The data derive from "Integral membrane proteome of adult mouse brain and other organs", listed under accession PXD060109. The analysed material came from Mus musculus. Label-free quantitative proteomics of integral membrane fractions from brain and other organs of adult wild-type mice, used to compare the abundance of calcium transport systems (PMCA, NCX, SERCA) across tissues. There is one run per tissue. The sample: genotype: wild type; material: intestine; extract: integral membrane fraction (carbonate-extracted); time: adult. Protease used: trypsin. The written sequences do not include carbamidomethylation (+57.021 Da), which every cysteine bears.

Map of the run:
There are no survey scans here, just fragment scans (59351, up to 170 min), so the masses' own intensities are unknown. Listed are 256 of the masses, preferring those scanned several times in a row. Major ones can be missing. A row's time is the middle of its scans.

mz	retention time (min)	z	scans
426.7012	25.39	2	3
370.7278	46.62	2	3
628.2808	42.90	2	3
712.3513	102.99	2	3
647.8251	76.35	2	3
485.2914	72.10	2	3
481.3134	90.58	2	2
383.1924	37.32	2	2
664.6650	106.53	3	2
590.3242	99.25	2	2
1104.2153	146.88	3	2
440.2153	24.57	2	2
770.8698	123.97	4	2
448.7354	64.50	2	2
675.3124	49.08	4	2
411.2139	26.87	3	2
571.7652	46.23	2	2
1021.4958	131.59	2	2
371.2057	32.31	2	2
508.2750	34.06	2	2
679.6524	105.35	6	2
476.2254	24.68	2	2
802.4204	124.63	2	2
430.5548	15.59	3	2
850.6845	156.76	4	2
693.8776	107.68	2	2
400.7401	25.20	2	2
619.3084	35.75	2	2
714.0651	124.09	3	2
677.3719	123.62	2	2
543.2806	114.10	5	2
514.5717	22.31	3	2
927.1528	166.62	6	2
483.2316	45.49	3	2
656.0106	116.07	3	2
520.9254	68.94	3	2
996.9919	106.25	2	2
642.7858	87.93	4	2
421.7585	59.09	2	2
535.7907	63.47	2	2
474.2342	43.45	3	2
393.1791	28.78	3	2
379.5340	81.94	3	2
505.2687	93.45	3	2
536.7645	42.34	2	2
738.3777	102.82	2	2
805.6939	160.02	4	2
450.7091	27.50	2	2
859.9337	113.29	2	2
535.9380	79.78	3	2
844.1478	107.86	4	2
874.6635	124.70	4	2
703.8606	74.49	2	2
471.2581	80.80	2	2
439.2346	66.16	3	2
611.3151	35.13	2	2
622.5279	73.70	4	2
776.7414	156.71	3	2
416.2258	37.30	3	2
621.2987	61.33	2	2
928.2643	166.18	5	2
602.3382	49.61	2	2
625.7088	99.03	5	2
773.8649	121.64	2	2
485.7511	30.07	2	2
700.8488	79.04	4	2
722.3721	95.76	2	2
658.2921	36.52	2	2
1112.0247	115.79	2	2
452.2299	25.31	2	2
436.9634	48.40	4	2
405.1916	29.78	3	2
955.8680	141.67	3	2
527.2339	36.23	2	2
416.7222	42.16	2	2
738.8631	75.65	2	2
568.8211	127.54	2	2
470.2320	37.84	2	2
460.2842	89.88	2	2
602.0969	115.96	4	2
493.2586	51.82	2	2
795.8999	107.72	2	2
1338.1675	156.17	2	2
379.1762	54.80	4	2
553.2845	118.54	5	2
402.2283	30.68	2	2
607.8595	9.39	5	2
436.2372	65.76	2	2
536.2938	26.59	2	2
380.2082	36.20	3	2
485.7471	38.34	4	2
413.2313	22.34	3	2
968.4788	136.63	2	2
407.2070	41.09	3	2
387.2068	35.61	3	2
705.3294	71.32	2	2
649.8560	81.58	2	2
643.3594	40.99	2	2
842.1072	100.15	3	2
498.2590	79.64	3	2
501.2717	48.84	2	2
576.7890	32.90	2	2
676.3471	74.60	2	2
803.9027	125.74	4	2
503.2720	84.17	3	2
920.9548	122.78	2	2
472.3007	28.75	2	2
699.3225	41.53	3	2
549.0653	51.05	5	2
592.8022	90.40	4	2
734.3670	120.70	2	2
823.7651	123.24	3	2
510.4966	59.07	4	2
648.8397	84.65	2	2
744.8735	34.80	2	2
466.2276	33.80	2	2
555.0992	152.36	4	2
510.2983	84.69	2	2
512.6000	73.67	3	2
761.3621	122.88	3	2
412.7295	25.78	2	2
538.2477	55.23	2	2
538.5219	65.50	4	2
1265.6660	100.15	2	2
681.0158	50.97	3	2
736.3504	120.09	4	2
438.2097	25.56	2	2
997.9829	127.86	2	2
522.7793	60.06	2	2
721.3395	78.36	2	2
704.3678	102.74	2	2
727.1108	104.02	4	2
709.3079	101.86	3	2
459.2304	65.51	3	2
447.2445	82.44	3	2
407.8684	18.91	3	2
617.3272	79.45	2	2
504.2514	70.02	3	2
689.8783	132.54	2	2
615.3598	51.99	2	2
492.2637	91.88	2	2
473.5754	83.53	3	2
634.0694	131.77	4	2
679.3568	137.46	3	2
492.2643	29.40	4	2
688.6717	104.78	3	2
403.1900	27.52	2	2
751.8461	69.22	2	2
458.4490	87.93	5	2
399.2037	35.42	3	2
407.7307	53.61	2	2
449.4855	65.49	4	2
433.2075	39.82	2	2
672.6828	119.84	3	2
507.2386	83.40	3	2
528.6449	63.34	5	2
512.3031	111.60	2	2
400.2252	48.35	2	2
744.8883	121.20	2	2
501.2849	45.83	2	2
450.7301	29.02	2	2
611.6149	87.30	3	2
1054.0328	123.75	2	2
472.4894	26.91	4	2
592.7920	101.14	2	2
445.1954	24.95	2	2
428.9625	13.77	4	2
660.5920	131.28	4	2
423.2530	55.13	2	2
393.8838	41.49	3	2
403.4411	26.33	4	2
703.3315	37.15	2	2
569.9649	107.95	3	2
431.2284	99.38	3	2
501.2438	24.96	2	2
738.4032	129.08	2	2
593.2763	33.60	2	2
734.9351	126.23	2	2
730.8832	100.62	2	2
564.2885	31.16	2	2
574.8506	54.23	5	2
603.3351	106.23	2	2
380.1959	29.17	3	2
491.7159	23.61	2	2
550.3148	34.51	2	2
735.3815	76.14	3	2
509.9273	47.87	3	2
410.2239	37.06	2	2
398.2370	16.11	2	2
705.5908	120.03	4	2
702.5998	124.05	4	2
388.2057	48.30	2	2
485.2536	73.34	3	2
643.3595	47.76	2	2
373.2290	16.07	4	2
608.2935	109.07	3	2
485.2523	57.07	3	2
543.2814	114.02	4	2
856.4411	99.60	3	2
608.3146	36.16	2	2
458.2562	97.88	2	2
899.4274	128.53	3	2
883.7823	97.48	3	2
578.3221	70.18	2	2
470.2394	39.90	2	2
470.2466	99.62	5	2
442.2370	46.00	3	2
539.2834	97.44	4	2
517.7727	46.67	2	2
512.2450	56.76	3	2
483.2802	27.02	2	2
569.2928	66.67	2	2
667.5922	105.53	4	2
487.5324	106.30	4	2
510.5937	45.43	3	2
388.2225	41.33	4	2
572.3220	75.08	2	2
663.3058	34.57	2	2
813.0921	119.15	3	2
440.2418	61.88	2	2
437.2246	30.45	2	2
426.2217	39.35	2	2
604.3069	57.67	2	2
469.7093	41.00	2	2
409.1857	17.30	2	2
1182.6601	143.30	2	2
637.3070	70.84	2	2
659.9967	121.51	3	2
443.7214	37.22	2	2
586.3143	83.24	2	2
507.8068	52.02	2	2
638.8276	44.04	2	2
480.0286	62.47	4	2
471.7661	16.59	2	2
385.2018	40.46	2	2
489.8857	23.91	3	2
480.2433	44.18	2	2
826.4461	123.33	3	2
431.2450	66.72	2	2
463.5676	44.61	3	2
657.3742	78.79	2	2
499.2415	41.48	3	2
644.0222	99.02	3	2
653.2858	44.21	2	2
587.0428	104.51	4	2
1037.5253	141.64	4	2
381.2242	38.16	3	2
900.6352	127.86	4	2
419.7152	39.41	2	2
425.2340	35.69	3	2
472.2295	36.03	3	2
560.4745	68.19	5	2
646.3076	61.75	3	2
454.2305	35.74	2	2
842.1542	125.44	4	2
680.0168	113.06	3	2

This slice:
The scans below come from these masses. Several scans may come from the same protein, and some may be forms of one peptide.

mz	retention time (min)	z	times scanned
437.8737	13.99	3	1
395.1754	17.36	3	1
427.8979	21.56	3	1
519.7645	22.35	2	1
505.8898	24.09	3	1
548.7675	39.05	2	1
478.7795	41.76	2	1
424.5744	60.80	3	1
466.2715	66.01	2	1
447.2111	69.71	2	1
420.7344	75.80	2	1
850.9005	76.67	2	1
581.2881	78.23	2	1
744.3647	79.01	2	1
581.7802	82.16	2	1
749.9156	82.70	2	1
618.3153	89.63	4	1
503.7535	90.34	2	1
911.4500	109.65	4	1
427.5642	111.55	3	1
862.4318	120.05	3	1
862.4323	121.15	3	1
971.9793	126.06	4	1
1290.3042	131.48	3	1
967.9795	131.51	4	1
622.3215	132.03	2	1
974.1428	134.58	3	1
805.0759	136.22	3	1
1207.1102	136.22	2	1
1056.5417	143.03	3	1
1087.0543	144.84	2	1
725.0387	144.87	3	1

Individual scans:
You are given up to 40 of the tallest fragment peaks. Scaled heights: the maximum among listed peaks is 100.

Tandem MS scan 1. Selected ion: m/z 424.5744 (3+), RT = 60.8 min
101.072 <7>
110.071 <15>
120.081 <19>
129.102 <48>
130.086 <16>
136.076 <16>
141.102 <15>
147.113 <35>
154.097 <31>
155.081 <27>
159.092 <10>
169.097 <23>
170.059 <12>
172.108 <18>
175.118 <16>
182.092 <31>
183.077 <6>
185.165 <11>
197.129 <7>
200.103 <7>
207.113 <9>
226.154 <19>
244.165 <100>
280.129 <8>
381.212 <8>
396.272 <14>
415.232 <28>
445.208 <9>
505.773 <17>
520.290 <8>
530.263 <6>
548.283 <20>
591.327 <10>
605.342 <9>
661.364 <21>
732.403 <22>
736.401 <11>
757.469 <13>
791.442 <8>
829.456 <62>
Identified fragments: 147.11 is y1 +K, 244.17 is y2 +P, 791.44 is y6, 200.10 is b2 +QA, 129.10 is y1-H2O, 130.09 is y1-NH3, 226.15 is y2-H2O, 182.09 is b2-H2O, 183.08 is b2-NH3, 280.13 is b3-NH3, 505.77 is b9-H2O²⁺, 101.07 is a1, 172.11 is a2, 548.28 is internal YLRD, 136.08 is imm. Y
Possible sequences:
* QAPAIYLRDPK (very likely, 90%)
Source protein: Chloride channel accessory 4B (Clca4b, Q3UW98)

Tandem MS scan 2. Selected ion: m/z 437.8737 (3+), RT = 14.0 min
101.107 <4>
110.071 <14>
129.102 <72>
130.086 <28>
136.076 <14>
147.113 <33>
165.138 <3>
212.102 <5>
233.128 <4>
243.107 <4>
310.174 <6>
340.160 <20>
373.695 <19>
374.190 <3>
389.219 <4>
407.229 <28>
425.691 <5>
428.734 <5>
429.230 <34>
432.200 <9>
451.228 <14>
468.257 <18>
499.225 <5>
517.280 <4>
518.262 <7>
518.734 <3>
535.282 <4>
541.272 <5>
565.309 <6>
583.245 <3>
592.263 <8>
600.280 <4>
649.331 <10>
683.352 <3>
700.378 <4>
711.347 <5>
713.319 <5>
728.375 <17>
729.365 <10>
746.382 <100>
Identified fragments: 147.11 is y1 +K, 541.27 is y5, 713.32 is y7 +GD, 425.69 is y8²⁺ +H, 499.23 is y9²⁺ +F, 592.26 is y11²⁺ +AD, 518.73 is b10²⁺, 583.25 is b11²⁺ +E, 129.10 is y1-H2O, 130.09 is y1-NH3, 101.11 is a1, 432.20 is parent-NH3³⁺, 110.07 is imm. H
Possible sequences:
* KADFHGDHGAEK (near certain, 99%)
Source protein: Delta-like protein 1 (Dll1, Q61483)
Another precursor seems to contribute: KPNQPYK, charge 2, m/z 437.74; its peaks: 310.17 is y2, 407.23 is y3, 468.26 is b4, 565.31 is b5, 649.33 is y5, 728.38 is b6, 746.38 is y6

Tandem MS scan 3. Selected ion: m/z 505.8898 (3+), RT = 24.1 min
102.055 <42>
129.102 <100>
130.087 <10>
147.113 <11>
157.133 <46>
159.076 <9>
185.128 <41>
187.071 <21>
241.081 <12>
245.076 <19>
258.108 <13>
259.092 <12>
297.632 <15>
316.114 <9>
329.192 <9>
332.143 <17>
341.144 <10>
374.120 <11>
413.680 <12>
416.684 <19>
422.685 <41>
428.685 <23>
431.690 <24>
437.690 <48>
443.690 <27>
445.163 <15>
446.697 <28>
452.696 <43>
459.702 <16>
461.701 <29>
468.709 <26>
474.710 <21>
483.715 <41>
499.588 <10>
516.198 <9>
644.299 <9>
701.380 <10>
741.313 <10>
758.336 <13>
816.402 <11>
Identified fragments: no assignments
Possible sequences: no confident match

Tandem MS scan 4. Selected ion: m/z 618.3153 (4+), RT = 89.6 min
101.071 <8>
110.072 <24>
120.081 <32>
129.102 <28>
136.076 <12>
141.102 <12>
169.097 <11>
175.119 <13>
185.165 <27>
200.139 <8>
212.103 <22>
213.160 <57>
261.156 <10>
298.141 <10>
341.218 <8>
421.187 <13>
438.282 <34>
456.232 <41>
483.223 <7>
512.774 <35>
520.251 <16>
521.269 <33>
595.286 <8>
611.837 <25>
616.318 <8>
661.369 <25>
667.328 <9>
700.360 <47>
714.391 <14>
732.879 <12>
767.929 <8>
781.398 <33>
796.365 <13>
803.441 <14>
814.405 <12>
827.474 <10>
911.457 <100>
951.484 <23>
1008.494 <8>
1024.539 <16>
Identified fragments: no assignments
Possible sequences: not identified

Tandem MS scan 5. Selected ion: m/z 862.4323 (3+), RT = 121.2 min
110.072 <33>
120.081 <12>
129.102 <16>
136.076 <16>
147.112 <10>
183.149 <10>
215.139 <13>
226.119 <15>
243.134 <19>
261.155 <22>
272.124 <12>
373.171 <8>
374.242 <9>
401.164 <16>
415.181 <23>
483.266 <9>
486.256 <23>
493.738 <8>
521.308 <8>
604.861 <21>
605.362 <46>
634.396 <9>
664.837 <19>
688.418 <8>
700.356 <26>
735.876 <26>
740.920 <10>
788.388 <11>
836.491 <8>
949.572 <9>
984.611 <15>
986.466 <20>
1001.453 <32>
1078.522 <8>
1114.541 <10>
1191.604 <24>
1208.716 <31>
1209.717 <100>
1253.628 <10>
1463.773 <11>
Identified fragments: 147.11 is y1 +K, 1001.45 is y9, 1114.54 is y10 +L, 1078.52 is b8, 1191.60 is b9 +L, 664.84 is b10²⁺ +H, 700.36 is b11²⁺ +A, 735.88 is b12²⁺ +A, 129.10 is y1-H2O, 373.17 is y3-NH3, 272.12 is internal PSS, 110.07 is imm. H, 120.08 is imm. F
Possible sequences:
* CLWRPAFFLHAALPSSPQDQDK isolated at M+1 (very likely, 90%)
Source protein: Transmembrane 6 superfamily member 2 (Tm6sf2, Q8R1J1)
Another precursor seems to contribute: IEDGVPQHLVLFLGGK, charge 2, m/z 861.48; its peaks: 243.13 is b2, 261.16 is y3, 415.18 is b4, 521.31 is y5, 1208.72 is y11

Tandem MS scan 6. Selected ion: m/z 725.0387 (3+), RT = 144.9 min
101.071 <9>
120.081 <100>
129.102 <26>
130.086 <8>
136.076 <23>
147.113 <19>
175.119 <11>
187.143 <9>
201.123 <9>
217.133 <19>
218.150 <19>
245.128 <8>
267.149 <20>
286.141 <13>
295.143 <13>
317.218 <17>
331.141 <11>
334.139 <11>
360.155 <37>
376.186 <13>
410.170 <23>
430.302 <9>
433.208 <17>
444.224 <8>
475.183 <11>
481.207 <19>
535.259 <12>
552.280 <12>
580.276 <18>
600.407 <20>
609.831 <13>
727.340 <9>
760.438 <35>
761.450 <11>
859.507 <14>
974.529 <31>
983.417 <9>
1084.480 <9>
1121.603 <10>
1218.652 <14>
Identified fragments: 147.11 is y1 +K, 218.15 is y2 +A, 317.22 is y3 +V, 430.30 is y4 +I, 600.41 is y6 +GL, 760.44 is y7 +C, 859.51 is y8 +V, 974.53 is y9 +D, 1121.60 is y10 +F, 1218.65 is y11 +P, 609.83 is y11²⁺, 295.14 is b2 +FF, 410.17 is b3 +D, 481.21 is b4 +A, 580.28 is b5 +V, 727.34 is b6 +F, 129.10 is y1-H2O, 130.09 is y1-NH3, 201.12 is y2-NH3, 267.15 is a2, 552.28 is a5, 217.13 is internal PF-CO, 245.13 is internal PF, 286.14 is internal DAV, 331.14 is internal CGL, 334.14 is internal FDA, 360.16 is internal DPF, 376.19 is internal FLD, 433.21 is internal FDAV, 444.22 is internal CGLI, 475.18 is internal DPFD, 120.08 is imm. F
Possible sequences:
* FFDAVFLDPFDVCGLIVAK (near certain, 99%)
Source protein: UDP-glucuronosyltransferase 1A9 (Ugt1a9, Q62452)

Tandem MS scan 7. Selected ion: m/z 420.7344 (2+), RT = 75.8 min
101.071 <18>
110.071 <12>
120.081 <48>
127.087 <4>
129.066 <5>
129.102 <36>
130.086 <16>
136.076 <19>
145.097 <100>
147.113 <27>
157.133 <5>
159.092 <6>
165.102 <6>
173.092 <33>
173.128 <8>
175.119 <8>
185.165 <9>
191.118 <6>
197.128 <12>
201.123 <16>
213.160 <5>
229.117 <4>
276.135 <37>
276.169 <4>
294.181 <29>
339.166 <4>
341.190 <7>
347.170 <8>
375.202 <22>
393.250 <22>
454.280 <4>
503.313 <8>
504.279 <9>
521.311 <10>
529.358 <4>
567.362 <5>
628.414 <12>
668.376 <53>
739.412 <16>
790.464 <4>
Identified fragments: 147.11 is y1 +K, 294.18 is y2 +F, 393.25 is y3 +V, 521.31 is y4 +Q, 668.38 is y5 +F, 739.41 is y6 +A, 173.09 is b2 +TA, 129.10 is y1-H2O, 130.09 is y1-NH3, 276.17 is y2-H2O, 504.28 is y4-NH3, 145.10 is a2, 276.14 is internal FQ, 347.17 is internal AFQ, 375.20 is internal FQV, 101.07 is imm. Q, 120.08 is imm. F
Possible sequences:
* TAFQVFK (near certain, 99%)
Source protein: Chloride channel accessory 4B (Clca4b, Q3UW98)

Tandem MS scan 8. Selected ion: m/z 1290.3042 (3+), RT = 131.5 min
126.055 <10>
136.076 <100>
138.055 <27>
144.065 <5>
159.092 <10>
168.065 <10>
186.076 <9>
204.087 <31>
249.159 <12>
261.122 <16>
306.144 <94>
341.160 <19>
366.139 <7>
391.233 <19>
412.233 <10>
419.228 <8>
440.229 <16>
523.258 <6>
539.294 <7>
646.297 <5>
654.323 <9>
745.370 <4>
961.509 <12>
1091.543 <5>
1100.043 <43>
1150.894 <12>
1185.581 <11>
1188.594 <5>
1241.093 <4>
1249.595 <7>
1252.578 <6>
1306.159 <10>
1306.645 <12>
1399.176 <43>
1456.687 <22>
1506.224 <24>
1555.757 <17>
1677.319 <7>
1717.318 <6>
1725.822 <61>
Identified fragments: 523.26 is y4, 961.51 is y8, 1100.04 is y19²⁺, 1185.58 is y21²⁺ +GN, 1249.60 is y22²⁺ +Q, 1306.16 is y23²⁺ +I, 1399.18 is y25²⁺ +GE, 1456.69 is y26²⁺ +D, 1506.22 is y27²⁺ +V, 1555.76 is y28²⁺ +V, 1677.32 is y30²⁺ +GW, 1725.82 is y31²⁺ +P, 1188.59 is y32³⁺ +I, 306.14 is b3 +AAY, 419.23 is b4 +I, 1091.54 is y19-NH3²⁺, 1241.09 is y22-NH3²⁺, 1717.32 is y31-NH3²⁺, 391.23 is a4, 341.16 is internal PGW, 440.23 is internal PGWV, 539.29 is internal PGWVV, 654.32 is internal PGWVVD, 136.08 is imm. Y, 159.09 is imm. W
Possible sequences:
* AAYIPGWVVDGEIQGNPPRPEMTEATQPVLENFSR (very likely, 90%)
Source protein: Chloride channel accessory 4B (Clca4b, Q3UW98)

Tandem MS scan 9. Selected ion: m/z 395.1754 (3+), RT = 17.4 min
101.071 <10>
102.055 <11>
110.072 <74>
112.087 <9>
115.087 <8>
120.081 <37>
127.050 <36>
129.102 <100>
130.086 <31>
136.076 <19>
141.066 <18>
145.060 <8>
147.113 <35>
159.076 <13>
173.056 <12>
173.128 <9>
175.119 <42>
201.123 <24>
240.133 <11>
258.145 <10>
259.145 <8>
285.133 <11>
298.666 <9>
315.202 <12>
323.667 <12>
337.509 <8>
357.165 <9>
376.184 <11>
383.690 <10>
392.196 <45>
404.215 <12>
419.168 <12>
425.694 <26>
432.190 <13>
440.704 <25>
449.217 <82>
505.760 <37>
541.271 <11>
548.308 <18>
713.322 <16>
Relative to scan 2, the neutral mass is about 128.09 Da lighter. Shared peaks include scan 2's y1, y5, y7 and y8²⁺.
Identified fragments: 147.11 is y1 +K, 404.22 is y4 +GAE, 541.27 is y5 +H, 713.32 is y7 +GD, 357.17 is y7²⁺, 425.69 is y8²⁺ +H, 419.17 is b8²⁺, 129.10 is y1-H2O, 130.09 is y1-NH3, 258.15 is y2-H2O, 159.08 is a2, 102.06 is imm. E, 110.07 is imm. H, 120.08 is imm. F
Possible sequences:
* ADFHGDHGAEK (near certain, 99%)
Source protein: Delta-like protein 1 (Dll1, Q61483)

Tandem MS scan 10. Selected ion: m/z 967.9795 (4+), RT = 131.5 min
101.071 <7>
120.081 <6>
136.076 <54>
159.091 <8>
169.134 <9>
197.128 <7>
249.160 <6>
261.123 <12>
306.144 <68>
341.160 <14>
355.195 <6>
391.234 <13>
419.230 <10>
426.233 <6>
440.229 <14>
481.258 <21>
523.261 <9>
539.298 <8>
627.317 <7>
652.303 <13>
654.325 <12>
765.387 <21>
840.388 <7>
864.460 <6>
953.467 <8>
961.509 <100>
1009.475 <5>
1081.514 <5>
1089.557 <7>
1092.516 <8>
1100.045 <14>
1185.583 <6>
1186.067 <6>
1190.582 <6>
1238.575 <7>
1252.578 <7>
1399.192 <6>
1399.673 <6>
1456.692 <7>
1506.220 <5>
The same neutral mass as scan 8, at another charge and at about the same time. Recurring here: that scan's b4, y4, y8, y19²⁺, y21²⁺, y25²⁺, y26²⁺ and y27²⁺.
Identified fragments: 523.26 is y4, 652.30 is y5 +E, 765.39 is y6 +L, 864.46 is y7 +V, 961.51 is y8 +P, 481.26 is y8²⁺, 1089.56 is y9 +Q, 1100.05 is y19²⁺, 1185.58 is y21²⁺ +GN, 1399.19 is y25²⁺, 1456.69 is y26²⁺ +D, 1506.22 is y27²⁺ +V, 306.14 is b3 +AAY, 419.23 is b4 +I, 391.23 is a4, 169.13 is internal PV-CO, 197.13 is internal PV, 341.16 is internal PGW, 426.23 is internal TQPV, 440.23 is internal PGWV, 539.30 is internal PGWVV, 654.33 is internal PGWVVD, 101.07 is imm. Q, 120.08 is imm. F, 136.08 is imm. Y, 159.09 is imm. W
Possible sequences:
* AAYIPGWVVDGEIQGNPPRPEMTEATQPVLENFSR (very likely, 90%)
Source protein: Chloride channel accessory 4B (Clca4b, Q3UW98)

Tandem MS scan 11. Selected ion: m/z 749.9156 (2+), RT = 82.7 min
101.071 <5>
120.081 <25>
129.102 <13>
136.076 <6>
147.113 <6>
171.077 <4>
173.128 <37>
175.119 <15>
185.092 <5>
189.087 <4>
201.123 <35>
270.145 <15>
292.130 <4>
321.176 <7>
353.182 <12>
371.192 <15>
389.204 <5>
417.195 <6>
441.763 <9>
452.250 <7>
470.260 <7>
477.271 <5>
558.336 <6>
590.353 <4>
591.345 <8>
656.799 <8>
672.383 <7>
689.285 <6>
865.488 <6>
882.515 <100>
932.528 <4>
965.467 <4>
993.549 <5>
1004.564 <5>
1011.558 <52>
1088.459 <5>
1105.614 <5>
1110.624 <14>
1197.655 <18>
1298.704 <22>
Identified fragments: 175.12 is y1 +R, 558.34 is y5, 672.38 is y6 +N, 882.52 is y8 +PL, 441.76 is y8²⁺, 1011.56 is y9 +E, 1110.62 is y10 +V, 1197.66 is y11 +S, 1298.70 is y12 +T, 201.12 is b2 +TV, 389.20 is b4 +TS, 865.49 is y8-NH3, 993.55 is y9-H2O, 371.19 is b4-H2O, 470.26 is b5-H2O, 173.13 is a2, 171.08 is internal TS-H2O, 189.09 is internal TS, 417.20 is internal TSVE
Possible sequences:
* TVTSVEPLNGNLVR (near certain, 99%)
Source protein: Lymphocyte antigen 6D (Ly6d, P35459)

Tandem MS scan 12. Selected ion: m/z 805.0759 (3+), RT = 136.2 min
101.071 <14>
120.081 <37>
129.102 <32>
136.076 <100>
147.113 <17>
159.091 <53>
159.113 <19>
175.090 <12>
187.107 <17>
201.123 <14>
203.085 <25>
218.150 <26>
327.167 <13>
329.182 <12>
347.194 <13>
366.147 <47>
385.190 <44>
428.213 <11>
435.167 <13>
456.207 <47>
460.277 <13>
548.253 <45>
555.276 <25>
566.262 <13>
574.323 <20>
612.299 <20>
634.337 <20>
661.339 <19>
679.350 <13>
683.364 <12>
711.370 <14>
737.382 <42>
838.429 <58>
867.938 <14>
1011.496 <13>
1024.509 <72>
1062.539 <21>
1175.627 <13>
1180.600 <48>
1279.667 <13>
Identified fragments: 147.11 is y1 +K, 218.15 is y2 +A, 347.19 is y3 +E, 460.28 is y4 +L, 574.32 is y5 +N, 737.38 is y6 +Y, 838.43 is y7 +T, 1024.51 is y8 +W, 1180.60 is y10 +GV, 1279.67 is y11 +V, 867.94 is y16²⁺, 683.36 is y19³⁺ +LSI, 203.09 is b2 +MA, 366.15 is b3 +Y, 566.26 is b5 +LS, 679.35 is b6 +I, 129.10 is y1-H2O, 201.12 is y2-NH3, 329.18 is y3-H2O, 548.25 is b5-H2O, 661.34 is b6-H2O, 175.09 is a2, 327.17 is internal PGTA, 428.21 is internal NLEA, 456.21 is internal PGTAE, 555.28 is internal PGTAEV, 136.08 is imm. Y, 159.09 is imm. W
Possible sequences:
* MAYLSIPGTAEVGVWTYNLEAK (near certain, 99%)
Source protein: Chloride channel accessory 4B (Clca4b, Q3UW98)

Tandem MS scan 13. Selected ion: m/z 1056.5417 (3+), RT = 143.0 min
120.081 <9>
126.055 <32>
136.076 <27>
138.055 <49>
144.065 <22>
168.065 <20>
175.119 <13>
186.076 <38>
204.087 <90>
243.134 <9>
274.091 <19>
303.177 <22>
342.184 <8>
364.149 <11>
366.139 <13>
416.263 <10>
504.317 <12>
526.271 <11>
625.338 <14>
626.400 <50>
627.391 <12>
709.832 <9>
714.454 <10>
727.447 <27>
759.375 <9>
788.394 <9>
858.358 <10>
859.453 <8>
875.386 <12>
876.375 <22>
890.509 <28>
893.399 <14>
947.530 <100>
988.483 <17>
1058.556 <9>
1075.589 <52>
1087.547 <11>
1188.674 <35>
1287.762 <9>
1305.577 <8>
Identified fragments: 175.12 is y1 +R, 303.18 is y3 +GA, 416.26 is y4 +I, 626.40 is y6 +PI, 727.45 is y7 +T, 890.51 is y8 +Y, 947.53 is y9 +G, 1075.59 is y10 +Q, 1188.67 is y11 +L, 893.40 is b8, 1305.58 is b12, 1058.56 is y10-NH3, 875.39 is b8-H2O, 876.38 is b8-NH3, 342.18 is internal PMI, 364.15 is internal YAE, 526.27 is internal PSPMI, 625.34 is internal PSPMIV, 120.08 is imm. F, 136.08 is imm. Y
Possible sequences:
* VNTDTNTFPSPMIVYAEVLQGYTPIIGAR (very likely, 90%)
Source protein: Chloride channel accessory 4B (Clca4b, Q3UW98)

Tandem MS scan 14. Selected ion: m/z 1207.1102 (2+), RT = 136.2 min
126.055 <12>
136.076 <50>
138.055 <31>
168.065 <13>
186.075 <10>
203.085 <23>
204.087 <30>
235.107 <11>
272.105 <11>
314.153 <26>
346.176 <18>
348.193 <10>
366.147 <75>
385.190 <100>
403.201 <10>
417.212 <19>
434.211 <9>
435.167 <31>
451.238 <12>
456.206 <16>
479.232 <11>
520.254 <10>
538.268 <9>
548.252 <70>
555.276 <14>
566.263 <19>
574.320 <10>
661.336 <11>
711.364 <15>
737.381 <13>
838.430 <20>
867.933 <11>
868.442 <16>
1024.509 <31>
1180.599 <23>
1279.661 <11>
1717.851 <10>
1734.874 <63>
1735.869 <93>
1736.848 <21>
The same neutral mass as scan 12, at another charge and at about the same time. Recurring here: that scan's b5, y5, y6, y7, y8, y10, y11 and y16²⁺.
Identified fragments: 574.32 is y5, 737.38 is y6 +Y, 838.43 is y7 +T, 1024.51 is y8 +W, 1180.60 is y10 +GV, 1279.66 is y11 +V, 1734.87 is y16, 867.93 is y16²⁺, 203.09 is b2 +MA, 366.15 is b3 +Y, 479.23 is b4 +L, 566.26 is b5 +S, 1717.85 is y16-NH3, 548.25 is b5-H2O, 661.34 is b6-H2O, 451.24 is a4, 538.27 is a5, 235.11 is internal AY, 348.19 is internal AYL, 456.21 is internal PGTAE, 555.28 is internal PGTAEV, 136.08 is imm. Y, 868.44 is y16²⁺ iso1, 1735.87 is y16 iso1
Possible sequences:
* MAYLSIPGTAEVGVWTYNLEAK (near certain, 99%)
Source protein: Chloride channel accessory 4B (Clca4b, Q3UW98)

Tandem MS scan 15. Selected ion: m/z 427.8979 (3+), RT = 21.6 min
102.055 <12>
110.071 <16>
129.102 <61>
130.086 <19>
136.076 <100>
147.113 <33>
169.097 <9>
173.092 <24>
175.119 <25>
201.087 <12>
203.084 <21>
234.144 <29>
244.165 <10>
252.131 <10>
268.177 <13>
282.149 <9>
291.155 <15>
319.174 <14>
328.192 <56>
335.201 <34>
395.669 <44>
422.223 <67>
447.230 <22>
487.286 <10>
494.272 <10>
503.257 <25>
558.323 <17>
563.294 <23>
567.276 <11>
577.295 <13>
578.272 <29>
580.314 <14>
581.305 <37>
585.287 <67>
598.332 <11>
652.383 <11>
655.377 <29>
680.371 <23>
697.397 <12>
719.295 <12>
Identified fragments: 147.11 is y1 +K, 234.14 is y2 +S, 422.22 is y4 +ST, 585.29 is y5 +Y, 577.30 is y10²⁺, 598.33 is b5, 697.40 is b6 +V, 129.10 is y1-H2O, 130.09 is y1-NH3, 567.28 is y5-H2O, 268.18 is b2-NH3, 494.27 is b4-NH3, 580.31 is b5-H2O, 581.31 is b5-NH3, 291.16 is b5-NH3²⁺, 680.37 is b6-NH3, 102.06 is imm. E, 136.08 is imm. Y
Possible sequences:
* KRPESVYSTSK (near certain, 99%)
Source protein: Delta-like protein 1 (Dll1, Q61483)

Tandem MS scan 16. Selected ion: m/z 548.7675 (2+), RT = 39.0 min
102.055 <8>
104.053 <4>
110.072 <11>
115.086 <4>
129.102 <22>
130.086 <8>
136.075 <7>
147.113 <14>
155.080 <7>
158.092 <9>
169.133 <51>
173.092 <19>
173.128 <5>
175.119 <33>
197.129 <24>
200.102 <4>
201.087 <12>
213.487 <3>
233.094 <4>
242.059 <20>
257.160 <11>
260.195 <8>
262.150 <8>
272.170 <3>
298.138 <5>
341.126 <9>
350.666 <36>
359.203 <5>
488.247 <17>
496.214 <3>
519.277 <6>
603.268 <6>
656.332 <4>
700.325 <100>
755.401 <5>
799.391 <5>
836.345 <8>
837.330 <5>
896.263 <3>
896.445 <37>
Identified fragments: 175.12 is y1 +R, 272.17 is y2 +P, 359.20 is y3 +S, 488.25 is y4 +E, 603.27 is y5 +D, 700.33 is y6 +P, 350.67 is y6²⁺, 799.39 is y7 +V, 896.45 is y8 +P, 201.09 is b2 +AE, 298.14 is b3 +P, 158.09 is y1-NH3, 173.09 is a2, 169.13 is internal PV-CO, 197.13 is internal PV, 102.06 is imm. E
Possible sequences:
* AEPVPDESPR (near certain, 99%)
Source protein: Chloride channel accessory 4B (Clca4b, Q3UW98)

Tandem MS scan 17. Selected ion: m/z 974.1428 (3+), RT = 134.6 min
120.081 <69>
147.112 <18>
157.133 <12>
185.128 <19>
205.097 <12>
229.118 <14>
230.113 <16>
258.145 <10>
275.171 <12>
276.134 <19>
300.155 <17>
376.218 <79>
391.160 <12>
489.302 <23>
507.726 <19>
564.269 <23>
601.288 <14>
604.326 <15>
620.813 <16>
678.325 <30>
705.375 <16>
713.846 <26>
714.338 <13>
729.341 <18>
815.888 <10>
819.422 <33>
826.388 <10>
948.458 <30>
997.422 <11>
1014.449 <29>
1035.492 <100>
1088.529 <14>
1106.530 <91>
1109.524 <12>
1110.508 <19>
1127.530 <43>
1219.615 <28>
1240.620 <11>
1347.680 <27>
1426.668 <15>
Identified fragments: 147.11 is y1 +K, 275.17 is y2 +Q, 376.22 is y3 +T, 489.30 is y4 +I, 604.33 is y5 +D, 705.38 is y6 +T, 819.42 is y7 +N, 948.46 is y8 +E, 1035.49 is y9 +S, 1106.53 is y10 +A, 1219.62 is y11 +L, 1347.68 is y13 +GA, 185.13 is b2 +LA, 601.29 is b6, 729.34 is b7 +Q, 1014.45 is b10 +NNG, 1127.53 is b11 +L, 1240.62 is b12 +I, 1426.67 is b14 +DA, 258.15 is y2-NH3, 1088.53 is y10-H2O, 997.42 is b10-NH3, 1109.52 is b11-H2O, 1110.51 is b11-NH3, 157.13 is a2, 205.10 is internal FG, 229.12 is internal ID, 230.11 is internal TQ, 276.13 is internal AFG, 300.16 is internal IDA, 391.16 is internal DAFG, 120.08 is imm. F
Possible sequences:
* LATDEAQNNGLIDAFGALASENTDITQK (near certain, 99%)
Source protein: Chloride channel accessory 4B (Clca4b, Q3UW98)

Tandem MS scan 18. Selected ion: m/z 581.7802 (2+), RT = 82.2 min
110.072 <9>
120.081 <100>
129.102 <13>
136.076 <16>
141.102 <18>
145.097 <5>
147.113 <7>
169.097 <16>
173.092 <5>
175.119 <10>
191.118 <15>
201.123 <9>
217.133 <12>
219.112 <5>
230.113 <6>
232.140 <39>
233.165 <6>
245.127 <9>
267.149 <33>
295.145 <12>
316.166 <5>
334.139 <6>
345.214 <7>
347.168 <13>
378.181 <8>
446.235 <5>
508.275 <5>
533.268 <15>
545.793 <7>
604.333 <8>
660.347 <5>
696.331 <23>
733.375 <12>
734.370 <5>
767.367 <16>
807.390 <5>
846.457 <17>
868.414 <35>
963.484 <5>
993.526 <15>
Identified fragments: 175.12 is y1 +R, 232.14 is y2 +G, 347.17 is y3 +N(+0.98), 446.24 is y4 +V, 533.27 is y5 +S, 696.33 is y6 +Y, 767.37 is y7 +A, 868.41 is y8 +T, 295.15 is b2 +FF, 378.18 is b3-H2O, 267.15 is a2, 145.10 is internal TA-CO, 173.09 is internal TA, 120.08 is imm. F, 136.08 is imm. Y
Possible sequences:
* FFTAYSVN(+0.98)GR (near certain, 99%)
Source protein: Chloride channel accessory 4B (Clca4b, Q3UW98)

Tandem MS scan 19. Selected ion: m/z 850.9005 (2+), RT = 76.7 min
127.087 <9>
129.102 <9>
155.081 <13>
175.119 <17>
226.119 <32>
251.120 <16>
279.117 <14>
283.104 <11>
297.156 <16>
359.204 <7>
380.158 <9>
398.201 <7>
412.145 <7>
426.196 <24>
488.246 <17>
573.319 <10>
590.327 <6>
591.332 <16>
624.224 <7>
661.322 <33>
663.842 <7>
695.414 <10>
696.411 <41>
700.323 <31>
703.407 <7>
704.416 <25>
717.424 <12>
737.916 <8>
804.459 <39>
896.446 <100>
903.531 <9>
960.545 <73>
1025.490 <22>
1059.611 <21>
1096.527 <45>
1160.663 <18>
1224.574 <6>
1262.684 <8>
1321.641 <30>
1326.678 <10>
Against scan 16, the neutral mass is about 604.27 Da heavier. The peaks in common include scan 16's y1, y3, y4, y6 and y8.
Identified fragments: 175.12 is y1 +R, 359.20 is y3 +SP, 488.25 is y4 +E, 700.32 is y6 +PD, 896.45 is y8 +PV, 1025.49 is y9 +E, 1096.53 is y10 +A, 1224.57 is y11 +Q, 1321.64 is y12 +P, 661.32 is y12²⁺, 279.12 is b2 +MF, 251.12 is a2, 226.12 is internal PQ, 297.16 is internal PQA, 398.20 is internal TPQA, 426.20 is internal PQAE
Possible sequences:
* MFTPQAEPVPDESPR (near certain, 99%)
Source protein: Chloride channel accessory 4B (Clca4b, Q3UW98)

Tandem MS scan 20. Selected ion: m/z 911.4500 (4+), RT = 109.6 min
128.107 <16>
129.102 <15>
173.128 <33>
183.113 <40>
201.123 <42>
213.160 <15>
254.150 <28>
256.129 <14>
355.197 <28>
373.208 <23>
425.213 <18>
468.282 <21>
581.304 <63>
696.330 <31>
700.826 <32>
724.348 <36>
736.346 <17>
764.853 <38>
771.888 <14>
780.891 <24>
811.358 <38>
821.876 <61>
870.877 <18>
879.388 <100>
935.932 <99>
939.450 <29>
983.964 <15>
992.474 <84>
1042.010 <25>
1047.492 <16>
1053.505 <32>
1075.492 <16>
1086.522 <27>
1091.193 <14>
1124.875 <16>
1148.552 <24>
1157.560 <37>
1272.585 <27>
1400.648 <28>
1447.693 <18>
Identified fragments: 425.21 is y3 +YSR, 581.30 is y5 +GV, 696.33 is y6 +D, 811.36 is y7 +D, 939.45 is y8 +K, 1086.52 is y9 +F, 1157.56 is y10 +A, 1272.59 is y11 +D, 1400.65 is y13 +GA, 700.83 is y13²⁺, 736.35 is y14²⁺ +A, 764.85 is y15²⁺ +G, 821.88 is y16²⁺ +N, 879.39 is y17²⁺ +D, 935.93 is y18²⁺ +L, 992.47 is y19²⁺ +L, 1042.01 is y20²⁺ +V, 201.12 is b2 +VT, 373.21 is b4 +AT, 1447.69 is b14, 724.35 is b14²⁺, 780.89 is b15²⁺ +L, 870.88 is y17-NH3²⁺, 983.96 is y19-NH3²⁺, 183.11 is b2-H2O, 254.15 is b3-H2O, 355.20 is b4-H2O, 468.28 is b5-H2O, 771.89 is b15-H2O²⁺, 173.13 is a2, 213.16 is internal LV
Possible sequences:
* VTATIESNSGKTEELVLLDNGAGADAFKDDGVYSR (near certain, 99%)
Source protein: Chloride channel accessory 4B (Clca4b, Q3UW98)

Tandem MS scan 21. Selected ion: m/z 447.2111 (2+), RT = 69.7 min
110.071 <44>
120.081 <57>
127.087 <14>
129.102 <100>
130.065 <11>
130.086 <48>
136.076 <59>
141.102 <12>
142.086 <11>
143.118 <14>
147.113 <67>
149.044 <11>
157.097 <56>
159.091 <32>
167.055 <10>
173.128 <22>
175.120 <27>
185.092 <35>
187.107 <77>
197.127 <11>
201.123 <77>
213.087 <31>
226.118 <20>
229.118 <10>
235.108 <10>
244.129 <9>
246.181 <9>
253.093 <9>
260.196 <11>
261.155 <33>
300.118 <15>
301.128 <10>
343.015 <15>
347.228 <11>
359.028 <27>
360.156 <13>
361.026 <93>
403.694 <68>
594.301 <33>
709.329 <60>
Identified fragments: 147.11 is y1 +K, 261.16 is y2 +N, 594.30 is y4 +FW, 709.33 is y5 +D, 403.69 is y6²⁺ +P, 185.09 is b2 +SP, 300.12 is b3 +D, 129.10 is y1-H2O, 130.09 is y1-NH3, 244.13 is y2-NH3, 157.10 is a2, 213.09 is internal PD, 301.13 is internal WN, 360.16 is internal PDF, 120.08 is imm. F, 159.09 is imm. W
Possible sequences:
* SPDFWNK (near certain, 99%)
Source protein: Ufm1-specific protease 2 (Ufsp2, Q99K23)

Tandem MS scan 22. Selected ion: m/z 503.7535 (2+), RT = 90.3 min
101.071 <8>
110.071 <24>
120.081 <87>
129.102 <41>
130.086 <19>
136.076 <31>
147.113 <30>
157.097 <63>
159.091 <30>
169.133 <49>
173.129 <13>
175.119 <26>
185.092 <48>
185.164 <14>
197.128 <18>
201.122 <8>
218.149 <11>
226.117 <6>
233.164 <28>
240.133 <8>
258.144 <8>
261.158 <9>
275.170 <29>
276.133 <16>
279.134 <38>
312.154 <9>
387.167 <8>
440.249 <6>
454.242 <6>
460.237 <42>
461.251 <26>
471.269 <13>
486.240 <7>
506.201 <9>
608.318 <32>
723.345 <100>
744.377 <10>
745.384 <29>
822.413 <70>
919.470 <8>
Identified fragments: 147.11 is y1 +K, 218.15 is y2 +A, 275.17 is y3 +G, 461.25 is y4 +W, 608.32 is y5 +F, 723.35 is y6 +D, 822.41 is y7 +V, 919.47 is y8 +P, 460.24 is y8²⁺, 185.09 is b2 +SP, 129.10 is y1-H2O, 130.09 is y1-NH3, 201.12 is y2-NH3, 258.14 is y3-NH3, 157.10 is a2, 169.13 is internal PV-CO, 197.13 is internal PV, 312.15 is internal PVD, 506.20 is internal DFWG, 120.08 is imm. F, 159.09 is imm. W
Possible sequences:
* SPVDFWGAK (near certain, 99%)
Source protein: Ectonucleoside triphosphate diphosphohydrolase 8 (Entpd8, Q8K0L2)

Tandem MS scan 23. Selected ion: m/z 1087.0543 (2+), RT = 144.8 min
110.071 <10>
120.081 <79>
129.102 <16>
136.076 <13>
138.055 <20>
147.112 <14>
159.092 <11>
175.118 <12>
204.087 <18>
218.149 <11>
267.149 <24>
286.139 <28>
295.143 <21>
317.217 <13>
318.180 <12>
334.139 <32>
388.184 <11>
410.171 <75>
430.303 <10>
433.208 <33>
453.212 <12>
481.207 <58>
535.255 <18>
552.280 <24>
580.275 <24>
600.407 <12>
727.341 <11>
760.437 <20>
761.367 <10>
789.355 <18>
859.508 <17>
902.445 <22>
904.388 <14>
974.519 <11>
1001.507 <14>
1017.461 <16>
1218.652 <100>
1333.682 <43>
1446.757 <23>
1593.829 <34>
Same neutral mass as scan 6, in a different charge state and at about the same time. Shared peaks include that scan's y1, y2, y3, y4, y6, y7, y8 and y11.
Identified fragments: 147.11 is y1 +K, 218.15 is y2 +A, 317.22 is y3 +V, 430.30 is y4 +I, 600.41 is y6 +GL, 760.44 is y7 +C, 859.51 is y8 +V, 1218.65 is y11 +PFD, 1333.68 is y12 +D, 1446.76 is y13 +L, 1593.83 is y14 +F, 295.14 is b2 +FF, 410.17 is b3 +D, 481.21 is b4 +A, 580.28 is b5 +V, 727.34 is b6 +F, 129.10 is y1-H2O, 267.15 is a2, 453.21 is a4, 552.28 is a5, 286.14 is internal DAV, 318.18 is internal AVF, 334.14 is internal FDA, 433.21 is internal FDAV, 120.08 is imm. F
Possible sequences:
* FFDAVFLDPFDVCGLIVAK (near certain, 99%)
Source protein: UDP-glucuronosyltransferase 1A9 (Ugt1a9, Q62452)

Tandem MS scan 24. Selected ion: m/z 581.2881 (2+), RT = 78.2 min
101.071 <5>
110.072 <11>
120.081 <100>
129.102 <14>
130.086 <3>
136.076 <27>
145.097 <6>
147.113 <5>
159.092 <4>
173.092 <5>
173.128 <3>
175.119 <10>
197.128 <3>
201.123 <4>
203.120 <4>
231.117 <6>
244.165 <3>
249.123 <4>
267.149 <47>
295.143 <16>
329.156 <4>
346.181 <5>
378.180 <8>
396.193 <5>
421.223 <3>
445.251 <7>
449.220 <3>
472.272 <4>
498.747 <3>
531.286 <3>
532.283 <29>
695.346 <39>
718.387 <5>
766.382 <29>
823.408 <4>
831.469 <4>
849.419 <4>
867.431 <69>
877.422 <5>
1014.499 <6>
Relative to scan 18, the neutral mass is about 0.98 Da lighter. Shared peaks include that scan's b2 and y1. Moved by the same mass: scan 18's y3 to 346.18, y4 to 445.25, y5 to 532.28, y6 to 695.35, y7 to 766.38.
Identified fragments: 175.12 is y1 +R, 346.18 is y3 +NG, 445.25 is y4 +V, 532.28 is y5 +S, 695.35 is y6 +Y, 766.38 is y7 +A, 867.43 is y8 +T, 1014.50 is y9 +F, 295.14 is b2 +FF, 396.19 is b3 +T, 329.16 is y3-NH3, 849.42 is y8-H2O, 498.75 is y9-H2O²⁺, 378.18 is b3-H2O, 449.22 is b4-H2O, 267.15 is a2, 145.10 is internal TA-CO, 173.09 is internal TA, 249.12 is internal FT, 120.08 is imm. F, 136.08 is imm. Y
Possible sequences:
* FFTAYSVNGR (near certain, 99%)
Source protein: Chloride channel accessory 4B (Clca4b, Q3UW98)

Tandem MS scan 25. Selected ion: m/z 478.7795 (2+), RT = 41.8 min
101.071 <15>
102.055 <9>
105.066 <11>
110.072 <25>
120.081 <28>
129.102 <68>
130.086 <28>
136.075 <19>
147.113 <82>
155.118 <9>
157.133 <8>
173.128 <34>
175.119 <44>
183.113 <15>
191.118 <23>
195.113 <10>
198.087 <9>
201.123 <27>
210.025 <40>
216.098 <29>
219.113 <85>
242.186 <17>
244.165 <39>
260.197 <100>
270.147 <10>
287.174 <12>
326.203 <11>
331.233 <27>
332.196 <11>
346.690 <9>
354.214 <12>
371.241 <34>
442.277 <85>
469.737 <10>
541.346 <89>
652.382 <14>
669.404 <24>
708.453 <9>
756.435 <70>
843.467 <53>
Identified fragments: 175.12 is y1 +R, 371.24 is y3 +PV, 442.28 is y4 +A, 541.35 is y5 +V, 669.40 is y6 +Q, 756.44 is y7 +S, 843.47 is y8 +S, 201.12 is b2 +LS, 354.21 is y3-NH3, 652.38 is y6-NH3, 183.11 is b2-H2O, 270.15 is b3-H2O, 173.13 is a2, 198.09 is internal SQ-H2O, 216.10 is internal SQ, 101.07 is imm. Q
Possible sequences:
* LSSQVAPVR (near certain, 99%)
Source protein: Ectonucleoside triphosphate diphosphohydrolase 8 (Entpd8, Q8K0L2)

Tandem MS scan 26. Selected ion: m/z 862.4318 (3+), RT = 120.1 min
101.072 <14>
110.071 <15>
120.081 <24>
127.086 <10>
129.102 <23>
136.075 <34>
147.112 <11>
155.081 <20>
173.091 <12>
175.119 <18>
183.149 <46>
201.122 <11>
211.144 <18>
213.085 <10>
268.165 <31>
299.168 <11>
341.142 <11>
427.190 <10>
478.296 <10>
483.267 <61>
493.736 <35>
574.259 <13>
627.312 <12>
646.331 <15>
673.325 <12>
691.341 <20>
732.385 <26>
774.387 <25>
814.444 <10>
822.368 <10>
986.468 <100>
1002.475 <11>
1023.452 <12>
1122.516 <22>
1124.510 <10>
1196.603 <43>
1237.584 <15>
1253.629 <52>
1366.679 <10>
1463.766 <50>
Identified fragments: 175.12 is y1 +R, 483.27 is y4 +PPN, 646.33 is y5 +Y, 774.39 is y6 +Q, 986.47 is y8 +PD, 493.74 is y8²⁺, 1196.60 is y10 +PL, 1253.63 is y11 +G, 627.31 is y11²⁺, 1463.77 is y13 +PI, 732.39 is y13²⁺, 173.09 is b2 +TA, 691.34 is b8, 1023.45 is b11 +MSN, 1122.52 is b12 +V, 155.08 is b2-H2O, 427.19 is b6-H2O, 574.26 is b7-H2O, 673.33 is b8-H2O, 183.15 is internal PI-CO, 211.14 is internal PI, 213.09 is internal PD, 268.17 is internal PIG, 341.14 is internal PDQ, 101.07 is imm. Q, 120.08 is imm. F, 136.08 is imm. Y
Possible sequences:
* TASGGAFVMSNVPIGPLPDQYPPNR (near certain, 99%)
Source protein: Chloride channel accessory 4B (Clca4b, Q3UW98)

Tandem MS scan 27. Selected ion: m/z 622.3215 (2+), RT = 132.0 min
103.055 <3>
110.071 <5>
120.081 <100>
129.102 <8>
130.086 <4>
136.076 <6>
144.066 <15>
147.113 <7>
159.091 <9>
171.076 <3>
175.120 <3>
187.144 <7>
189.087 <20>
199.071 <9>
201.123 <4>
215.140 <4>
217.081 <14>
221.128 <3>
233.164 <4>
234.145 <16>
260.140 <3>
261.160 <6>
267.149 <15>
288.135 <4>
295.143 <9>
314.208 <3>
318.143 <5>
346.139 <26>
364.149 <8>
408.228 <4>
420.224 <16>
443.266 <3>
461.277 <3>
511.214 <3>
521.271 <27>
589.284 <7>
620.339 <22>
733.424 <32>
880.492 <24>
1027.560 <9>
Identified fragments: 147.11 is y1 +K, 234.15 is y2 +S, 420.22 is y3 +W, 521.27 is y4 +T, 620.34 is y5 +V, 733.42 is y6 +L, 880.49 is y7 +F, 1027.56 is y8 +F, 217.08 is b2 +DT, 364.15 is b3 +F, 511.21 is b4 +F, 129.10 is y1-H2O, 130.09 is y1-NH3, 199.07 is b2-H2O, 346.14 is b3-H2O, 189.09 is a2, 201.12 is internal VT, 233.16 is internal FL-CO, 260.14 is internal TW-CO, 261.16 is internal FL, 267.15 is internal FF-CO, 288.14 is internal TW, 295.14 is internal FF, 314.21 is internal LVT, 408.23 is internal FFL, 461.28 is internal FLVT, 120.08 is imm. F, 159.09 is imm. W
Possible sequences:
* DTFFLVTWSK (near certain, 99%)
Source protein: Chloride channel accessory 4B (Clca4b, Q3UW98)

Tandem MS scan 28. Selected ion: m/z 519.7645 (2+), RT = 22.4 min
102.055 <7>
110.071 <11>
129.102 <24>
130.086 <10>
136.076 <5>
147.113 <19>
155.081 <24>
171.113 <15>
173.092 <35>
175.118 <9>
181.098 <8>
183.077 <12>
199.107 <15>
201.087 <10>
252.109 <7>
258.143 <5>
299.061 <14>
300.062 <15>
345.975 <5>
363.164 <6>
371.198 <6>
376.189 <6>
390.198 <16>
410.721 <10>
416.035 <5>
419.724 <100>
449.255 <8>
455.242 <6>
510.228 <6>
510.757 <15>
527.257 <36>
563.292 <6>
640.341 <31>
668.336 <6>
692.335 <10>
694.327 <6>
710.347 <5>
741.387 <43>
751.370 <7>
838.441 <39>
Identified fragments: 147.11 is y1 +K, 390.20 is y3 +NE, 527.26 is y4 +H, 640.34 is y5 +L, 741.39 is y6 +T, 371.20 is y6²⁺, 838.44 is y7 +P, 419.72 is y7²⁺, 455.24 is y8²⁺ +A, 201.09 is b2 +EA, 129.10 is y1-H2O, 130.09 is y1-NH3, 258.14 is y2-H2O, 510.23 is y4-NH3, 410.72 is y7-H2O²⁺, 183.08 is b2-H2O, 102.06 is a1, 173.09 is a2, 510.76 is parent-H2O²⁺, 171.11 is internal PT-CO, 181.10 is internal PT-H2O, 199.11 is internal PT, 252.11 is internal HN, 563.29 is internal PTLHN, 692.34 is internal PTLHNE, 110.07 is imm. H
Possible sequences:
* EAPTLHNEK (near certain, 99%)
Source protein: Chloride channel accessory 4B (Clca4b, Q3UW98)

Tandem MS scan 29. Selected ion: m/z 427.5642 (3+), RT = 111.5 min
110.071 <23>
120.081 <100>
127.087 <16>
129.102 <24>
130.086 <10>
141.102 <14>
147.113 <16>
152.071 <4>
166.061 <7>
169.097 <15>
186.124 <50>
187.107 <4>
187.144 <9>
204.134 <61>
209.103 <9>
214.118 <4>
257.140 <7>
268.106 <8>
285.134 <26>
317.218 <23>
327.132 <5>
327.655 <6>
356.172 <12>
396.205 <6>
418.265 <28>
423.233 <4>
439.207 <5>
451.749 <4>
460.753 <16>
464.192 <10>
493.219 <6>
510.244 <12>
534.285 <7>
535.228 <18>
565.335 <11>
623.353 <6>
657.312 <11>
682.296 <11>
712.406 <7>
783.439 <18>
Identified fragments: 147.11 is y1 +K, 204.13 is y2 +G, 317.22 is y3 +I, 418.27 is y4 +T, 565.34 is y5 +F, 712.41 is y6 +F, 783.44 is y7 +A, 460.75 is y8²⁺ +H, 534.29 is y9²⁺ +F, 214.12 is b2 +NV, 129.10 is y1-H2O, 130.09 is y1-NH3, 187.11 is y2-NH3, 451.75 is y8-H2O²⁺, 186.12 is a2, 209.10 is internal HA, 257.14 is internal FH-CO, 285.13 is internal FH, 356.17 is internal FHA, 110.07 is imm. H, 120.08 is imm. F
Possible sequences:
* NVFHAFFTIGK (near certain, 99%)
Source protein: Solute carrier family 25 member 35 (Slc25a35, Q5SWT3)

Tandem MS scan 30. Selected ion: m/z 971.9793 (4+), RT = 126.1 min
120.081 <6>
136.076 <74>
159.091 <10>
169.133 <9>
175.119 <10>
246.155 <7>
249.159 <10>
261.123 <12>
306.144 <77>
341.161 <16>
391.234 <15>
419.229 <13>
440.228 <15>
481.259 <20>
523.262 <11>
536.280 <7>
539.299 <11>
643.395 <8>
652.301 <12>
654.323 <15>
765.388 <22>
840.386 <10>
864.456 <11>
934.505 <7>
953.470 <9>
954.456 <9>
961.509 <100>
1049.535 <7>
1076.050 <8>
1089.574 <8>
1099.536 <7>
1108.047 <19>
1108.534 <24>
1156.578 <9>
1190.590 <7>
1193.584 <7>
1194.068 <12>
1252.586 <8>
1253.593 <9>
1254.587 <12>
Relative to scan 8, this peptide measures about 16.00 Da heavier. Recurring here: that scan's b3, b4, y4 and y8. Moved by the same mass, divided by the ion's charge: scan 8's y19²⁺ to 1108.05, y21²⁺ to 1193.58.
Identified fragments: 175.12 is y1 +R, 523.26 is y4 +NFS, 652.30 is y5 +E, 765.39 is y6 +L, 864.46 is y7 +V, 961.51 is y8 +P, 481.26 is y8²⁺, 1089.57 is y9 +Q, 1108.05 is y19²⁺, 1193.58 is y21²⁺ +GN, 306.14 is b3 +AAY, 419.23 is b4 +I, 536.28 is y9-H2O²⁺, 1076.05 is y19-CH4SO²⁺, 1099.54 is y19-NH3²⁺, 391.23 is a4, 341.16 is internal PGW, 440.23 is internal PGWV, 539.30 is internal PGWVV, 654.32 is internal PGWVVD, 120.08 is imm. F, 136.08 is imm. Y, 159.09 is imm. W
Possible sequences:
* AAYIPGWVVDGEIQGNPPRPEM(+15.99)TEATQPVLENFSR (very likely, 90%)
Source protein: Chloride channel accessory 4B (Clca4b, Q3UW98)

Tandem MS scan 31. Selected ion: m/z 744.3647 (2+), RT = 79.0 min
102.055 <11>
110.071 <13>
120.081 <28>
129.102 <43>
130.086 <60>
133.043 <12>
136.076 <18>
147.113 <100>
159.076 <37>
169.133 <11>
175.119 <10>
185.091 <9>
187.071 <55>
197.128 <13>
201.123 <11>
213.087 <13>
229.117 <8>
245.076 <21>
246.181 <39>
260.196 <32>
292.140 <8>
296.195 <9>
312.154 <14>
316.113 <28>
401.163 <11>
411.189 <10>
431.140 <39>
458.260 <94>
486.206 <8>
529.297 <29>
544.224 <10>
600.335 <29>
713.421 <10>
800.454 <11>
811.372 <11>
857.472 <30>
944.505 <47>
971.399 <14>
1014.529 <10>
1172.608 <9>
Identified fragments: 147.11 is y1 +K, 246.18 is y2 +V, 458.26 is y4 +PD, 529.30 is y5 +A, 600.34 is y6 +A, 713.42 is y7 +I, 800.45 is y8 +S, 857.47 is y9 +G, 944.51 is y10 +S, 1172.61 is y12 +DL, 187.07 is b2 +DA, 316.11 is b3 +E, 431.14 is b4 +D, 544.22 is b5 +L, 129.10 is y1-H2O, 130.09 is y1-NH3, 159.08 is a2, 185.09 is internal PD-CO, 201.12 is internal LS, 213.09 is internal PD, 229.12 is internal DL, 245.08 is internal ED, 312.15 is internal PDV, 102.06 is imm. E
Possible sequences:
* DAEDLSGSIAAPDVK (near certain, 99%)
Source protein: Protein YIPF4 (Yipf4, Q8C407)

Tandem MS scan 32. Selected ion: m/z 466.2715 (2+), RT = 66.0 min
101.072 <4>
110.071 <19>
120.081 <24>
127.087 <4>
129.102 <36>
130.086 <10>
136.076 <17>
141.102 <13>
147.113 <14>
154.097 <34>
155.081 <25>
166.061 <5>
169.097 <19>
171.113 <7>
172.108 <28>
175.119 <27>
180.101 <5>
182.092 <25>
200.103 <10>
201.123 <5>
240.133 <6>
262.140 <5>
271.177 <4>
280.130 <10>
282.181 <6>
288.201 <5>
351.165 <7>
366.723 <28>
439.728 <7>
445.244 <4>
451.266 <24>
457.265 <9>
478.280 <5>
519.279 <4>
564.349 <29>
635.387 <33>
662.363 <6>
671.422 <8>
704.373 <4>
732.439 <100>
Identified fragments: 175.12 is y1 +R, 288.20 is y2 +L, 451.27 is y3 +Y, 564.35 is y4 +I, 635.39 is y5 +A, 732.44 is y6 +P, 366.72 is y6²⁺, 200.10 is b2 +QA, 271.18 is y2-NH3, 182.09 is b2-H2O, 280.13 is b3-NH3, 351.17 is b4-NH3, 101.07 is a1, 172.11 is a2, 457.27 is parent-H2O²⁺, 141.10 is internal AP-CO, 169.10 is internal AP, 240.13 is internal APA, 282.18 is internal PAI, 445.24 is internal PAIY, 136.08 is imm. Y
Possible sequences:
* QAPAIYLR (near certain, 99%)
Source protein: Chloride channel accessory 4B (Clca4b, Q3UW98)

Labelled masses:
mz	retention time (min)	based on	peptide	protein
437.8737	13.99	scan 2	KADFHGDHGAEK	Dll1
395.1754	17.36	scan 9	ADFHGDHGAEK	Dll1
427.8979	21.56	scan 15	KRPESVYSTSK	Dll1
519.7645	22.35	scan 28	EAPTLHNEK	Clca4b
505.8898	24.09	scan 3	unknown	-
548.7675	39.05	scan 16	AEPVPDESPR	Clca4b
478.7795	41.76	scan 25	LSSQVAPVR	Entpd8
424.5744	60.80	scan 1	QAPAIYLRDPK	Clca4b
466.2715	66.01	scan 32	QAPAIYLR	Clca4b
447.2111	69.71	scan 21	SPDFWNK	Ufsp2
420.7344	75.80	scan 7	TAFQVFK	Clca4b
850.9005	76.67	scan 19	MFTPQAEPVPDESPR	Clca4b
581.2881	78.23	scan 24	FFTAYSVNGR	Clca4b
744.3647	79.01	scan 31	DAEDLSGSIAAPDVK	Yipf4
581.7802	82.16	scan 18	FFTAYSVN(+0.98)GR	Clca4b
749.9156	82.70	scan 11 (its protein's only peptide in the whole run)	TVTSVEPLNGNLVR	Ly6d (rests on one peptide)
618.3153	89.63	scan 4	unknown	-
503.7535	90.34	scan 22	SPVDFWGAK	Entpd8
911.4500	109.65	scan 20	VTATIESNSGKTEELVLLDNGAGADAFKDDGVYSR	Clca4b
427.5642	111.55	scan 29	NVFHAFFTIGK	Slc25a35
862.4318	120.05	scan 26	TASGGAFVMSNVPIGPLPDQYPPNR	Clca4b
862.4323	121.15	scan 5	CLWRPAFFLHAALPSSPQDQDK isolated at M+1	Tm6sf2
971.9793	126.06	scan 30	AAYIPGWVVDGEIQGNPPRPEM(+15.99)TEATQPVLENFSR	Clca4b
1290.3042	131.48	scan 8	AAYIPGWVVDGEIQGNPPRPEMTEATQPVLENFSR	Clca4b
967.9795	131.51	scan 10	AAYIPGWVVDGEIQGNPPRPEMTEATQPVLENFSR	Clca4b
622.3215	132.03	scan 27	DTFFLVTWSK	Clca4b
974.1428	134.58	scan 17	LATDEAQNNGLIDAFGALASENTDITQK	Clca4b
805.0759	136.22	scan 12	MAYLSIPGTAEVGVWTYNLEAK	Clca4b
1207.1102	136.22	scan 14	MAYLSIPGTAEVGVWTYNLEAK	Clca4b
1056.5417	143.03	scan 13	VNTDTNTFPSPMIVYAEVLQGYTPIIGAR	Clca4b
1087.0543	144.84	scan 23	FFDAVFLDPFDVCGLIVAK	Ugt1a9
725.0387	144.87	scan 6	FFDAVFLDPFDVCGLIVAK	Ugt1a9

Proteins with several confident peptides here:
- Scans 1, 7, 8, 10, 12, 13, 14, 16, 17, 18, 19, 20, 24, 26, 27, 28, 30 and 32: 14 peptides of Chloride channel accessory 4B (Clca4b, Q3UW98). These scans cover residues 260-268, 393-399, 461-488, 518-538, 553-574, 602-675, 700-759 and 867-881 of its 925 residues.
- Scans 2, 9 and 15: 3 peptides of Delta-like protein 1 (Dll1, Q61483). These scans cover residues 618-629 and 689-699 of its 722 residues.
- Scans 22 and 25: 2 peptides of Ectonucleoside triphosphate diphosphohydrolase 8 (Entpd8, Q8K0L2). These scans cover residues 153-161 and 264-272 of its 497 residues.